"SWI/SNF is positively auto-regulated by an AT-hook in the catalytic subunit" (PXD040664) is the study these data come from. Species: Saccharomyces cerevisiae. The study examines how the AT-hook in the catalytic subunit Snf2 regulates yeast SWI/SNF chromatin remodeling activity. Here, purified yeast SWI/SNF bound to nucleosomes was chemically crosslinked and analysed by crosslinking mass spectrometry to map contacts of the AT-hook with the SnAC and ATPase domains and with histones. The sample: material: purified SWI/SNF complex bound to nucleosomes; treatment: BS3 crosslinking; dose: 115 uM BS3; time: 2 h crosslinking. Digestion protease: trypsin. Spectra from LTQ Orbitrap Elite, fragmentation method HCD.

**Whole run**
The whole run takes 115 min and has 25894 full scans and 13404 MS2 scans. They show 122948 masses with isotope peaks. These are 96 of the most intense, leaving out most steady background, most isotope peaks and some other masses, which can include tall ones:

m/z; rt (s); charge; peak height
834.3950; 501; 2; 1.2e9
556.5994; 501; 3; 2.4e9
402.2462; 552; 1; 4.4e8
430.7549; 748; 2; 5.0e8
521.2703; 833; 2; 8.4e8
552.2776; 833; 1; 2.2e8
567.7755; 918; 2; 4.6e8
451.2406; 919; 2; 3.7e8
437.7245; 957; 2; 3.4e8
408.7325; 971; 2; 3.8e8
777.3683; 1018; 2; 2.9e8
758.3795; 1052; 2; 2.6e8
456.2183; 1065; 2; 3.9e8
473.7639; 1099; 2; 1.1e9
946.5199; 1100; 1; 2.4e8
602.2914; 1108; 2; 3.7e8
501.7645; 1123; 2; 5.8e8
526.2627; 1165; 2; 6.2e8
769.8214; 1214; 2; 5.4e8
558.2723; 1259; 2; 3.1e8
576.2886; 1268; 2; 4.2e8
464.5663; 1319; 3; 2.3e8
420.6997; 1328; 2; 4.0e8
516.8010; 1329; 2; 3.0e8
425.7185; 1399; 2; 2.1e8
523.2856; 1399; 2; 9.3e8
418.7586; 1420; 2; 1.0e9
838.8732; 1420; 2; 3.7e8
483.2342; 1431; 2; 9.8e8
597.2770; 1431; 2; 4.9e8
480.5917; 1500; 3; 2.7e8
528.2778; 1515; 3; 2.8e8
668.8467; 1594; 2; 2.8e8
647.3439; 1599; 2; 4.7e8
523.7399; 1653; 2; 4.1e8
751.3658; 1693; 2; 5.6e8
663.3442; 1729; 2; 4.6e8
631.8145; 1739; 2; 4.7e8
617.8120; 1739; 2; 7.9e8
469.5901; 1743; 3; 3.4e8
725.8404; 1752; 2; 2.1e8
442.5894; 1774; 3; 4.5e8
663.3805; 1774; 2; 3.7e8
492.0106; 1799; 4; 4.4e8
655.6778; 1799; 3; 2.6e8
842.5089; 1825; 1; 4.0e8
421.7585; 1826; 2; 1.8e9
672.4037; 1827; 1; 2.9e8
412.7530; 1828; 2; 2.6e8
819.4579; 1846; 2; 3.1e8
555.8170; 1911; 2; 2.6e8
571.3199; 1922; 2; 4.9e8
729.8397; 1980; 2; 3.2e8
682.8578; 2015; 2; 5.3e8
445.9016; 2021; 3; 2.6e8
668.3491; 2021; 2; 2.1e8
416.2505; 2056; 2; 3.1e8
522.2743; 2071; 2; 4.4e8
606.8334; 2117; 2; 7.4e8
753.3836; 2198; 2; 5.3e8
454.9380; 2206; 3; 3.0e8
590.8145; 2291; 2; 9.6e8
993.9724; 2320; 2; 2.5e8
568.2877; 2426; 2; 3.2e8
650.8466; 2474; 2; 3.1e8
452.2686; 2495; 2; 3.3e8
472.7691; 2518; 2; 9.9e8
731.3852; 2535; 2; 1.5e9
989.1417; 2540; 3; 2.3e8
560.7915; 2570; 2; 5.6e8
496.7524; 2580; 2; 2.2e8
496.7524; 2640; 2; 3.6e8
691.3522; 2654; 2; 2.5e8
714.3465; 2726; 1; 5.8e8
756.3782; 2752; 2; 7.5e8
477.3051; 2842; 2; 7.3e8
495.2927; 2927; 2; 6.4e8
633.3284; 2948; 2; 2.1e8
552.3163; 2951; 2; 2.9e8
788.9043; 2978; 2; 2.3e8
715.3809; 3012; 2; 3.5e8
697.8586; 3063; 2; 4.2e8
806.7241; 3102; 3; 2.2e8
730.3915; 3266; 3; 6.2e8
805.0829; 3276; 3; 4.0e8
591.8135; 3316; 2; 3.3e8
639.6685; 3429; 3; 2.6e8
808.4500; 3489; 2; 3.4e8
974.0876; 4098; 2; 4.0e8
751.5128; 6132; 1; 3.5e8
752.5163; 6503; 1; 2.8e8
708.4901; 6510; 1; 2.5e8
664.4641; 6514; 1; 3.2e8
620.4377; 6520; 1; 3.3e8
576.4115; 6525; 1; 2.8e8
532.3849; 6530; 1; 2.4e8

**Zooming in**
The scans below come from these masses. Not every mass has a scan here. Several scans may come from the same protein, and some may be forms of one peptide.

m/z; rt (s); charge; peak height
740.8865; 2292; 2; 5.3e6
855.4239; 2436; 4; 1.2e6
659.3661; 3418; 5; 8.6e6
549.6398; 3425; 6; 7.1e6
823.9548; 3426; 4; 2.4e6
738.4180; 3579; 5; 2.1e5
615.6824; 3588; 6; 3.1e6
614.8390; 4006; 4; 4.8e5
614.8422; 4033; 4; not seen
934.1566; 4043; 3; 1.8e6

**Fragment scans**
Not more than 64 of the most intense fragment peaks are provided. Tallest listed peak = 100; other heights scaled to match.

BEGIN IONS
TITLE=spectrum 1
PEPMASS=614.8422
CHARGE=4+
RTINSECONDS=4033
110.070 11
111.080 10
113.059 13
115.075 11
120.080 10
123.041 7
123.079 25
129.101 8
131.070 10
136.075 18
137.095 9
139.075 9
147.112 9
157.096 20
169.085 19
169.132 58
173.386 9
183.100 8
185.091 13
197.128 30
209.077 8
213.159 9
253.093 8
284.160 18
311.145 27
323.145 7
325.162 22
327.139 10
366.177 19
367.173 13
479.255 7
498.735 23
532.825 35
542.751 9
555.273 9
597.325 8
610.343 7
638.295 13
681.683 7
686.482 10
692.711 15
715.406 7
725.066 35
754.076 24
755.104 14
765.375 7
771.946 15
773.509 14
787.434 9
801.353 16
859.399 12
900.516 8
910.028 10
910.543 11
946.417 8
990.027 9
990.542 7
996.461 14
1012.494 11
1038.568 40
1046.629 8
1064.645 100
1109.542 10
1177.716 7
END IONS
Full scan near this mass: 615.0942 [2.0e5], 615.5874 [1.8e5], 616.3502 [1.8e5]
Proposed sequence: PVSPPC(+57.02)YIIDHIPGHSLLLSIK
Assignment confidence: 99%
Explained peaks:
  1064.645 y10
  169.132 a2
  1038.568 y18 2+
  532.825 y10 2+
  725.066 y19 3+
  197.128 b2
  754.076 y20 3+
  157.096 int. SP-CO
  366.177 int. IDH
  136.075 imm Y
  284.160 b3
  801.353 b7
  692.711 y18 3+
  771.946 y14 2+
  773.509 y7
  185.091 int. SP
  638.295 b6
  110.070 imm H
  686.482 y6
  910.028 y16 2+
  990.027 y17 2+
  147.112 y1
  129.101 y1-H2O
  253.093 int. DH
  1046.629 y10-H2O
  715.406 y13 2+
  1177.716 y11
  610.343 prec-H2O 4+

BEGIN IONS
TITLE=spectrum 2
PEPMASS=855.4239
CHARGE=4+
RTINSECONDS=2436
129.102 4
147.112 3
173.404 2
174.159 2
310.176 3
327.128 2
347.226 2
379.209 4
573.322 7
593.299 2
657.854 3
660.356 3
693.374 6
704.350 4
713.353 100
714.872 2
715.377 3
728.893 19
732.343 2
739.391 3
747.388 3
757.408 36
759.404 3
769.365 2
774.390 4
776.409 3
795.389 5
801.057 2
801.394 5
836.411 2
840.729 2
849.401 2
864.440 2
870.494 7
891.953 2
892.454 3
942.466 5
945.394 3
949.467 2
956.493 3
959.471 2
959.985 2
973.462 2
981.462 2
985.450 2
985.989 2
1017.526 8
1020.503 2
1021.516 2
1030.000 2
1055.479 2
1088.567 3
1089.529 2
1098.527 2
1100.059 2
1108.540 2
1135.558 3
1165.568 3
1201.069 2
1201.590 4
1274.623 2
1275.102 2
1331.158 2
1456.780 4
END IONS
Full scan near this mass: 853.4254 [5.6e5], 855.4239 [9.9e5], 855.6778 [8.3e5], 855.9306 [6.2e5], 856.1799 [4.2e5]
Proposed sequence: LPGKVNTKEEFAAAPNDTSSGTNAM(+15.99)LPSPESLK selected as M+1
Assignment confidence: 80%
Other candidates: LPGKVNTKEEFAAAPNDTSSGTN(+0.98)AM(+15.99)LPSPESLK [5%]
Either deamidation, or the instrument picked a heavier isotope.
Explained peaks (best match):
  757.408 y7
  728.893 b14 2+
  1017.526 y9
  870.494 y8
  573.322 y5
  693.374 b13 2+
  801.394 b24 3+ 13C
  942.466 b18 2+
  379.209 y7 2+
  129.102 y1-H2O
  1456.780 b14
  892.454 b17 2+ 13C
  1165.568 b23 2+
  1088.567 y10
  657.854 b12 2+
  147.112 y1
  739.391 y7-H2O
  660.356 y6
  801.057 b24 3+
  1201.069 b24 2+
  327.128 int. PND
  1108.540 b22 2+
  891.953 b17 2+
  985.989 b19 2+
  347.226 y3
  1331.158 b26 2+
  593.299 y11-NH3 2+
  1020.503 b20-H2O 2+
  981.462 y19 2+

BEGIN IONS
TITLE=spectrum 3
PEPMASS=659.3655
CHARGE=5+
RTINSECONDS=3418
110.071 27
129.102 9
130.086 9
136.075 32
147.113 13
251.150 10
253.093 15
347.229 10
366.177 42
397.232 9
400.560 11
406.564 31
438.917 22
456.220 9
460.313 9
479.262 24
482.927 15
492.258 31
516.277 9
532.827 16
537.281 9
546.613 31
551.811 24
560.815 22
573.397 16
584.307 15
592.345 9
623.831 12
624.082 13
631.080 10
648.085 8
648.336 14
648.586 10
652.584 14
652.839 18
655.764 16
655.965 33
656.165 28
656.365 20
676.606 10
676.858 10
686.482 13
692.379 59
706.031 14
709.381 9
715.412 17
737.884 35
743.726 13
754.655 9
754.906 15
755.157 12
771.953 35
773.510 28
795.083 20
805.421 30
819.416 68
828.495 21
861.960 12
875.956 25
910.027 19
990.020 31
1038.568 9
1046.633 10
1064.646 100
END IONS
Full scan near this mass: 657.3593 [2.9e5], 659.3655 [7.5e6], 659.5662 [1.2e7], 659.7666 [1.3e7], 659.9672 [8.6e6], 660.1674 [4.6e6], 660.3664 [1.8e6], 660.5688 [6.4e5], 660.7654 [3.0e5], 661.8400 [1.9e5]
Relative to scan 1, the neutral mass is about 836.45 Da heavier. The peaks in common include that scan's y6, y7, y10, y10 2+, y13 2+, y14 2+, y16 2+ and y18 2+.
Proposed sequence: SRPDRPKPVSPPC(+57.02)YIIDHIPGHSLLLSIK
Assignment confidence: 99%
Explained peaks:
  1064.646 y10
  819.416 b14 2+
  366.177 int. IDH
  737.884 b13 2+
  771.953 y14 2+
  655.965 prec-NH3 5+
  136.075 imm Y
  990.020 b17 2+
  406.564 b11 3+
  492.258 b13 3+
  546.613 b14 3+
  773.510 y7
  656.165 prec-NH3 5+ 13C
  110.071 imm H
  875.956 b15 2+
  551.811 b10-H2O 2+
  479.262 int. IIDH
  560.815 b10 2+
  438.917 b12 3+
  828.495 y15 2+
  656.365 prec-NH3 5+ 13C2
  795.083 b21 3+
  910.027 y16 2+
  715.412 y13 2+
  532.827 y10 2+
  655.764 prec-H2O 5+
  573.397 y5
  253.093 int. DH
  584.307 b15 3+
  706.031 b18 3+
  743.726 b19 3+
  147.113 y1
  686.482 y6
  251.150 int. HI
  1046.633 y10-H2O
  347.229 y3
  1038.568 y18 2+
  130.086 y1-NH3
  709.381 b6
  129.102 y1-H2O
  460.313 y4
  456.220 b4

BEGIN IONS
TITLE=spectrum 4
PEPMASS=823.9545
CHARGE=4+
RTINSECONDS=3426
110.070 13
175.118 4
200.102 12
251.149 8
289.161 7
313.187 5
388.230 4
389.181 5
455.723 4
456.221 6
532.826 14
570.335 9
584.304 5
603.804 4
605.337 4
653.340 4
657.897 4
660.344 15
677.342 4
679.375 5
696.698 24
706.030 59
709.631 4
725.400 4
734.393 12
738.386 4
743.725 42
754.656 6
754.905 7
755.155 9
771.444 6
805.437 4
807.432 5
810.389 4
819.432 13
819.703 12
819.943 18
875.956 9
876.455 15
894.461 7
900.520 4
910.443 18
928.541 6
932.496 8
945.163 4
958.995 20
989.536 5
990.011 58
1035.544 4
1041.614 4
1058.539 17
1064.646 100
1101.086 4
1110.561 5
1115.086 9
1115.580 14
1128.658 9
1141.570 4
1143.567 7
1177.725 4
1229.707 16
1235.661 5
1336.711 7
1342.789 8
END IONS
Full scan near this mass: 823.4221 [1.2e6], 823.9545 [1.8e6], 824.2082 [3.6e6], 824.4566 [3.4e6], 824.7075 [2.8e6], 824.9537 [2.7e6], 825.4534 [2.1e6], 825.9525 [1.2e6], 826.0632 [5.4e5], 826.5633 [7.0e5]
Same neutral mass as scan 3, at another charge and at about the same time. The peaks in common include that scan's b4, b15 2+, b15 3+, b17 2+, b18 3+, b19 3+, y10 and y10 2+.
Proposed sequence: SRPDRPKPVSPPC(+57.02)YIIDHIPGHSLLLSIK
Assignment confidence: 90%
Explained peaks:
  1064.646 y10
  706.030 b18 3+
  990.011 b17 2+
  743.725 b19 3+
  1058.539 b18 2+
  876.455 b15 2+ 13C
  660.344 b17 3+
  532.826 y10 2+
  1115.580 b19 2+ 13C
  110.070 imm H
  819.703 prec-NH3 4+
  875.956 b15 2+
  1115.086 b19 2+
  251.149 int. HI
  932.496 b16 2+
  456.221 b4
  584.304 b15 3+
  1177.725 y11
  945.163 b25 3+
  605.337 int. PGHSLL
  657.897 y12 2+

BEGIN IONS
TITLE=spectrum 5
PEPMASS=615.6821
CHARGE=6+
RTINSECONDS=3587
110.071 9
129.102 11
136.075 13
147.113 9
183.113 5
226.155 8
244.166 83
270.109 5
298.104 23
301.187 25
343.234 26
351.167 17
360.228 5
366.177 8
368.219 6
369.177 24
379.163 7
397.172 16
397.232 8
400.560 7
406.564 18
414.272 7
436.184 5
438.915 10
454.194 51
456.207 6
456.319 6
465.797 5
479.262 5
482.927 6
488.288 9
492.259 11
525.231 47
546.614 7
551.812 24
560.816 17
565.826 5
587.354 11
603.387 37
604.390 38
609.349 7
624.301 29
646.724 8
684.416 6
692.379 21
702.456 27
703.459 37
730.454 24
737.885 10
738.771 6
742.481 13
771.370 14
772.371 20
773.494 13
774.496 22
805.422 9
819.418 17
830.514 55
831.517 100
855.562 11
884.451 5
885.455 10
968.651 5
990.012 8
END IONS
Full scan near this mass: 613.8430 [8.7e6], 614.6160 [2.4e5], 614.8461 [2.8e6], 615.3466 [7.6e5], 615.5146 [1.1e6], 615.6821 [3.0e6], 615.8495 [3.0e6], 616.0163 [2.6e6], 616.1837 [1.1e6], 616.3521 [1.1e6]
Proposed sequence: SRPDRPKPVSPPC(+57.02)YIIDHIPGHSLLLSIKLPGK selected as M+1
Assignment confidence: 90%
Explained peaks:
  301.187 y3
  730.454 y14 2+
  551.812 b10-H2O 2+
  406.564 b11 3+
  560.816 b10 2+
  819.418 b14 2+
  742.481 y7
  136.075 imm Y
  492.259 b13 3+
  129.102 y1-H2O
  855.562 y8
  438.915 b12 3+
  737.885 b13 2+
  147.113 y1
  110.071 imm H
  366.177 int. IDH
  990.012 b17 2+
  646.724 y18 3+
  546.614 b14 3+
  414.272 y4
  684.416 y19 3+
  738.771 y20 3+
  968.651 y9
  479.262 int. IIDH

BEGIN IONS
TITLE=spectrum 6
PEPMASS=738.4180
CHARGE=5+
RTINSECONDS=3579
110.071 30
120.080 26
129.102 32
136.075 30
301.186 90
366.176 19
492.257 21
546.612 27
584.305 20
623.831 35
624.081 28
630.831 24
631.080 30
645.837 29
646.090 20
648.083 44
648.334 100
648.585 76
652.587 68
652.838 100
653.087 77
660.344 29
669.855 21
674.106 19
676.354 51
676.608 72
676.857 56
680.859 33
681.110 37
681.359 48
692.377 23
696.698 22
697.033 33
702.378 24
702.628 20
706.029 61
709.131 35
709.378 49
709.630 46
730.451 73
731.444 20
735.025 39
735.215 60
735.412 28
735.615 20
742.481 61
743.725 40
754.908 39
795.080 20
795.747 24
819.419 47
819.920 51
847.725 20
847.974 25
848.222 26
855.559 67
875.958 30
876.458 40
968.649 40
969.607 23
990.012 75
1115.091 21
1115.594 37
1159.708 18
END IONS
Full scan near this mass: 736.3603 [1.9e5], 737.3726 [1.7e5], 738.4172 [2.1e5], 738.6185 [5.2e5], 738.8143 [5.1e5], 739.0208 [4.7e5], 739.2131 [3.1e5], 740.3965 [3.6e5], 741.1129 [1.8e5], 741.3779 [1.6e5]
Against scan 3, the neutral mass is about 395.26 Da heavier. The peaks in common include that scan's b14 2+, b14 3+, b15 2+, b15 3+, b17 2+, b18 3+, b19 3+ and b21 3+. Shifted by that mass, divided by the ion's charge: scan 3's y3 to 742.481 (y7 here), y4 to 855.559 (y8 here), y5 to 968.649 (y9 here), y10 2+ to 730.451 (y14 2+ here).
Proposed sequence: SRPDRPKPVSPPC(+57.02)YIIDHIPGHSLLLSIKLPGK
Assignment confidence: 90%
Explained peaks:
  301.186 y3
  990.012 b17 2+
  730.451 y14 2+
  855.559 y8
  706.029 b18 3+
  742.481 y7
  819.920 b14 2+ 13C
  709.378 b6
  819.419 b14 2+
  968.649 y9
  876.458 b15 2+ 13C
  743.725 b19 3+
  1115.594 b19 2+ 13C
  129.102 y1-H2O
  136.075 imm Y
  875.958 b15 2+
  110.071 imm H
  660.344 b17 3+
  546.612 b14 3+
  492.257 b13 3+
  1115.091 b19 2+
  795.080 b21 3+
  584.305 b15 3+
  366.176 int. IDH

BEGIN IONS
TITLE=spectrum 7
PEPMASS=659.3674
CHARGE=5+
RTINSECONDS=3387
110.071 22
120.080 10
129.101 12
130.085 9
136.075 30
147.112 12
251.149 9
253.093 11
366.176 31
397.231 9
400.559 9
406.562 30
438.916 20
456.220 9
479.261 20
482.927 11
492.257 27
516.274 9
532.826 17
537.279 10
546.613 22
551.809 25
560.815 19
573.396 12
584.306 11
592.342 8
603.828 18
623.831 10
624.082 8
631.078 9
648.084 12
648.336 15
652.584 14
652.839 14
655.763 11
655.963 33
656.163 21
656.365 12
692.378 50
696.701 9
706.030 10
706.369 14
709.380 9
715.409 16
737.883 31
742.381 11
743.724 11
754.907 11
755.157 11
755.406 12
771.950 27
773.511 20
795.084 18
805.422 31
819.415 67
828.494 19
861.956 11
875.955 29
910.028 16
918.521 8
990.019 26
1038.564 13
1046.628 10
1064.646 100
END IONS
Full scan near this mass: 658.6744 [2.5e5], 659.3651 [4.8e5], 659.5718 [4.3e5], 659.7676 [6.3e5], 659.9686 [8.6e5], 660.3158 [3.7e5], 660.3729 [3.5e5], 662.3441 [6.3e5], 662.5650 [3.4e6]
The same precursor as scan 3. Shared peaks include that scan's y7, y10, y10 2+, y13 2+, y14 2+, y15 2+, y16 2+ and y18 2+.
Proposed sequence: SRPDRPKPVSPPC(+57.02)YIIDHIPGHSLLLSIK
Assignment confidence: 99%
Explained peaks:
  1064.646 y10
  819.415 b14 2+
  655.963 prec-NH3 5+
  366.176 int. IDH
  737.883 b13 2+
  406.562 b11 3+
  136.075 imm Y
  875.955 b15 2+
  771.950 y14 2+
  492.257 b13 3+
  990.019 b17 2+
  551.809 b10-H2O 2+
  546.613 b14 3+
  110.071 imm H
  656.163 prec-NH3 5+ 13C
  773.511 y7
  438.916 b12 3+
  479.261 int. IIDH
  828.494 y15 2+
  560.815 b10 2+
  795.084 b21 3+
  532.826 y10 2+
  910.028 y16 2+
  715.409 y13 2+
  706.369 b18 3+ 13C
  1038.564 y18 2+
  656.365 prec-NH3 5+ 13C2
  129.101 y1-H2O
  147.112 y1
  573.396 y5
  584.306 b15 3+
  253.093 int. DH
  655.763 prec-H2O 5+
  743.724 b19 3+
  1046.628 y10-H2O
  706.030 b18 3+
  130.085 y1-NH3
  251.149 int. HI
  709.380 b6
  456.220 b4

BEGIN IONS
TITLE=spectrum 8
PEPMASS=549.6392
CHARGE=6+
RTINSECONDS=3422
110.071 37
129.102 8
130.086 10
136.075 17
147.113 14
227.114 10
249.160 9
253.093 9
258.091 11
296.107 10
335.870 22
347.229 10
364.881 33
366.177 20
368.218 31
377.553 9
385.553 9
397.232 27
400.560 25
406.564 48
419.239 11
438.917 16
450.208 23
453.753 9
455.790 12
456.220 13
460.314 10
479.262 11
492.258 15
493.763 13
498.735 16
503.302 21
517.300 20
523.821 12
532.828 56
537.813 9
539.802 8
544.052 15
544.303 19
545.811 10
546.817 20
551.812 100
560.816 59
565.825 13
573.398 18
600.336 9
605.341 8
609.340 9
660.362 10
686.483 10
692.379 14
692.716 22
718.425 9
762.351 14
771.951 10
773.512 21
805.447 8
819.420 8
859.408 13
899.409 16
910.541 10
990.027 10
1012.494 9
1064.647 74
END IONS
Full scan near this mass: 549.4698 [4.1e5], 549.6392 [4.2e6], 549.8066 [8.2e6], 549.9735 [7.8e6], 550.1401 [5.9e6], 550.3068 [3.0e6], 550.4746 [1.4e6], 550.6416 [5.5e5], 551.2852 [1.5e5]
Same neutral mass as scan 3, in a different charge state and at about the same time. Shared peaks include that scan's y3, y4, y5, y6, y7, y10, y10 2+ and y14 2+.
Proposed sequence: SRPDRPKPVSPPC(+57.02)YIIDHIPGHSLLLSIK
Assignment confidence: 99%
Explained peaks:
  551.812 b10-H2O 2+
  1064.647 y10
  560.816 b10 2+
  532.828 y10 2+
  406.564 b11 3+
  110.071 imm H
  692.716 y18 3+
  773.512 y7
  366.177 int. IDH
  517.300 b9 2+
  573.398 y5
  136.075 imm Y
  438.917 b12 3+
  492.258 b13 3+
  762.351 int. PC(+57.02)YIID
  147.113 y1
  456.220 b4
  523.821 y10-H2O 2+
  455.790 y8 2+
  479.262 int. IIDH
  258.091 int. PC(+57.02)
  419.239 b7 2+
  460.314 y4
  347.229 y3
  227.114 b2-NH3
  686.483 y6
  771.951 y14 2+
  130.086 y1-NH3
  660.362 y17 3+
  253.093 int. DH
  600.336 b11-H2O 2+
  609.340 b11 2+
  129.102 y1-H2O
  605.341 int. PGHSLL
  819.420 b14 2+

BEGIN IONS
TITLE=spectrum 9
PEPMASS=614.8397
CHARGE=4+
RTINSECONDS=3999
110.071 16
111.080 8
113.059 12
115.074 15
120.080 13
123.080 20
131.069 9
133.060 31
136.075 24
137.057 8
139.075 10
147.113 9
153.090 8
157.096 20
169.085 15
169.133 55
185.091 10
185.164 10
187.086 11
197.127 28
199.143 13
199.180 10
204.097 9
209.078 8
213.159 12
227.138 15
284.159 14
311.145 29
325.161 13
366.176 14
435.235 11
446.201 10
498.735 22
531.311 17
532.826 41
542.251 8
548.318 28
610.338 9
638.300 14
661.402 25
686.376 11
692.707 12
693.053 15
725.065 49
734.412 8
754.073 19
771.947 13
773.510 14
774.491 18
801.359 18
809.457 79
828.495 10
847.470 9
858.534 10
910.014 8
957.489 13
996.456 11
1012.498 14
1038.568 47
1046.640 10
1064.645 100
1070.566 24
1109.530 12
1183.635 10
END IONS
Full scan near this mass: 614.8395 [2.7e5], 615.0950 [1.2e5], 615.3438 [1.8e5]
The same precursor as scan 1. Shared peaks include scan 1's y10, y10 2+, y14 2+, y16 2+, y18 2+, y18 3+, y19 3+ and y20 3+.
Proposed sequence: PVSPPC(+57.02)YIIDHIPGHSLLLSIK
Assignment confidence: 90%
Explained peaks:
  1064.645 y10
  169.133 a2
  725.065 y19 3+
  1038.568 y18 2+
  532.826 y10 2+
  197.127 b2
  136.075 imm Y
  157.096 int. SP-CO
  754.073 y20 3+
  801.359 b7
  110.071 imm H
  284.159 b3
  638.300 b6
  366.176 int. IDH
  773.510 y7
  771.947 y14 2+
  692.707 y18 3+
  185.091 int. SP
  828.495 y15 2+
  1046.640 y10-H2O
  610.338 prec-H2O 4+
  147.113 y1
  910.014 y16 2+

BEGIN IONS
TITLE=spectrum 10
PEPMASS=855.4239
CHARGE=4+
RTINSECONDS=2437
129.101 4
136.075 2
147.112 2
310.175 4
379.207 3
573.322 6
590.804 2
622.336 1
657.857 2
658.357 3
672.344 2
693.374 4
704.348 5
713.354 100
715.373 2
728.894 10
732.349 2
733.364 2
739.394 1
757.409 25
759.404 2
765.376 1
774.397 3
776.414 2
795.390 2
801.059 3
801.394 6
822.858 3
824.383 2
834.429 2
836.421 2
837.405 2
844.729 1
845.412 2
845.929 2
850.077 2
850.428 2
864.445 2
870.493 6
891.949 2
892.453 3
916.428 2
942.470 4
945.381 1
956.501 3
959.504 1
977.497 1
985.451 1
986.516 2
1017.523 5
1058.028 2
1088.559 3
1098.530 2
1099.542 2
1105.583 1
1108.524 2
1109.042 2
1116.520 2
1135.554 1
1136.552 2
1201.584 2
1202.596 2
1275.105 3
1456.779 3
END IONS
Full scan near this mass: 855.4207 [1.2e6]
Proposed sequence: LPGKVNTKEEFAAAPNDTSSGTN(+0.98)AM(+15.99)LPSPESLK
Assignment confidence: 25%
Other candidates: LPGKVNTKEEFAAAPN(+0.98)DTSSGTNAM(+15.99)LPSPESLK [25%]; LPGKVNTKEEFAAAPNDTSSGTNAM(+15.99)LPSPESLK selected as M+1 [20%]
Explained peaks (best match):
  757.409 y7
  728.894 b14 2+
  573.322 y5
  870.493 y8
  801.394 b24 3+
  1017.523 y9
  693.374 b13 2+
  942.470 b18 2+
  129.101 y1-H2O
  658.357 b12 2+ 13C
  1275.105 b25 2+
  379.207 y7 2+
  1456.779 b14
  892.453 b17 2+ 13C
  1088.559 y10
  1099.542 b22-H2O 2+
  1108.524 b22 2+
  657.857 b12 2+
  891.949 b17 2+
  1201.584 b24 2+
  147.112 y1
  834.429 b16 2+
  1058.028 b21 2+
  622.336 b11 2+
  739.394 y7-H2O
  977.497 b19-NH3 2+

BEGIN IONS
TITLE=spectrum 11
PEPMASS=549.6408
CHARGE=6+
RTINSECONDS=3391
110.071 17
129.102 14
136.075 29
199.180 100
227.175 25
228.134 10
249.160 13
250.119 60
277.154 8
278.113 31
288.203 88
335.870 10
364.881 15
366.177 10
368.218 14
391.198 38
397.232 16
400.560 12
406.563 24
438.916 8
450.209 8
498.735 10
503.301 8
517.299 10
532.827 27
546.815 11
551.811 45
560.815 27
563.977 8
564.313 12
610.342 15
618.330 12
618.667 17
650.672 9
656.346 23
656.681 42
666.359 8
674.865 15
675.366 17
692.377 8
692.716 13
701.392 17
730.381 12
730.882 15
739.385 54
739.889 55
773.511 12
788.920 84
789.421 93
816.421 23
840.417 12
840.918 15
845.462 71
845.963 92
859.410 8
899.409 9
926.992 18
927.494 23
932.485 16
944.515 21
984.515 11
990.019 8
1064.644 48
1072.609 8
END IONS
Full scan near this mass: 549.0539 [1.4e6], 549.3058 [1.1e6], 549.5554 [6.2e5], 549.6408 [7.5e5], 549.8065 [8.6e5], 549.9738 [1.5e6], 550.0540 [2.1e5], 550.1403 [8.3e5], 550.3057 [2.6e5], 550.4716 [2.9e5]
The same neutral mass as scan 7, at another charge and at about the same time. Recurring here: scan 7's b10 2+, b11 3+, b12 3+, b17 2+, y7, y10 and y10 2+.
Proposed sequence: SRPDRPKPVSPPC(+57.02)YIIDHIPGHSLLLSIK
Assignment confidence: 90%
Explained peaks:
  1064.644 y10
  551.811 b10-H2O 2+
  136.075 imm Y
  560.815 b10 2+
  532.827 y10 2+
  406.563 b11 3+
  110.071 imm H
  129.102 y1-H2O
  692.716 y18 3+
  773.511 y7
  517.299 b9 2+
  990.019 b17 2+
  438.916 b12 3+

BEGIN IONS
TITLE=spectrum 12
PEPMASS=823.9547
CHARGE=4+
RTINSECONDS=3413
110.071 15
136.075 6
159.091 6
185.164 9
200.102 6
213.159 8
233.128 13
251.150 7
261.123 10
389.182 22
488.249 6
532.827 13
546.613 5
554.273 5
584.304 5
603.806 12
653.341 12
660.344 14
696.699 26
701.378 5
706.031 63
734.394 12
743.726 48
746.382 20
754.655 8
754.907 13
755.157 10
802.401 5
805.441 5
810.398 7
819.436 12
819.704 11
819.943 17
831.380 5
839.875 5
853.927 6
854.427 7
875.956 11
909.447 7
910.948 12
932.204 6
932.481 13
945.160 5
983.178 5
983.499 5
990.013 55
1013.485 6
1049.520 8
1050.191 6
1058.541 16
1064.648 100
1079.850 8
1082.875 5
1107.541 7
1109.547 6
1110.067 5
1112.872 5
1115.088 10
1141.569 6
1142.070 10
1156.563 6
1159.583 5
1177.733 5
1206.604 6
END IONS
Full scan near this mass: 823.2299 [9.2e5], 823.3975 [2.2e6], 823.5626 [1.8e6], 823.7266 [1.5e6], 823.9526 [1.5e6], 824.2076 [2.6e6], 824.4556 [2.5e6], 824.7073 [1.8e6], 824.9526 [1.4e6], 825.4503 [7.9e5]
The same precursor as scan 4 and at about the same time. The peaks in common include that scan's b17 3+, b18 2+, b18 3+, b19 2+, b19 3+, y10, y10 2+ and y11.
Proposed sequence: SRPDRPKPVSPPC(+57.02)YIIDHIPGHSLLLSIK
Assignment confidence: 90%
Explained peaks:
  1064.648 y10
  706.031 b18 3+
  990.013 b17 2+
  743.726 b19 3+
  1058.541 b18 2+
  110.071 imm H
  660.344 b17 3+
  532.827 y10 2+
  819.704 prec-NH3 4+
  875.956 b15 2+
  1115.088 b19 2+
  251.150 int. HI
  136.075 imm Y
  546.613 b14 3+
  584.304 b15 3+
  1177.733 y11

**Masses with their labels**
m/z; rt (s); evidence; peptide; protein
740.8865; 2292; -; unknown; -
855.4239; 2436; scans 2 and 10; LPGKVNTKEEFAAAPNDTSSGTNAM(+15.99)LPSPESLK selected as M+1 (uncertain); SNF5
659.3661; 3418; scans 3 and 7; SRPDRPKPVSPPC(+57.02)YIIDHIPGHSLLLSIK; SNF5
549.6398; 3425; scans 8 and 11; SRPDRPKPVSPPC(+57.02)YIIDHIPGHSLLLSIK; SNF5
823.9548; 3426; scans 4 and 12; SRPDRPKPVSPPC(+57.02)YIIDHIPGHSLLLSIK; SNF5
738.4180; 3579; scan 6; SRPDRPKPVSPPC(+57.02)YIIDHIPGHSLLLSIKLPGK; SNF5
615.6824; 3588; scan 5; SRPDRPKPVSPPC(+57.02)YIIDHIPGHSLLLSIKLPGK selected as M+1; SNF5
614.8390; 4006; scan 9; PVSPPC(+57.02)YIIDHIPGHSLLLSIK; SNF5
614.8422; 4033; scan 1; PVSPPC(+57.02)YIIDHIPGHSLLLSIK; SNF5
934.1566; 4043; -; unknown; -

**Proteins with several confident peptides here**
- Scans 1, 2, 3, 4, 5, 6, 7, 8, 9, 11 and 12: 4 peptides of SWI/SNF chromatin-remodeling complex subunit SNF5 (SNF5, P18480). These scans cover residues 762-823 of its 905 residues. Scan 10 may belong here too.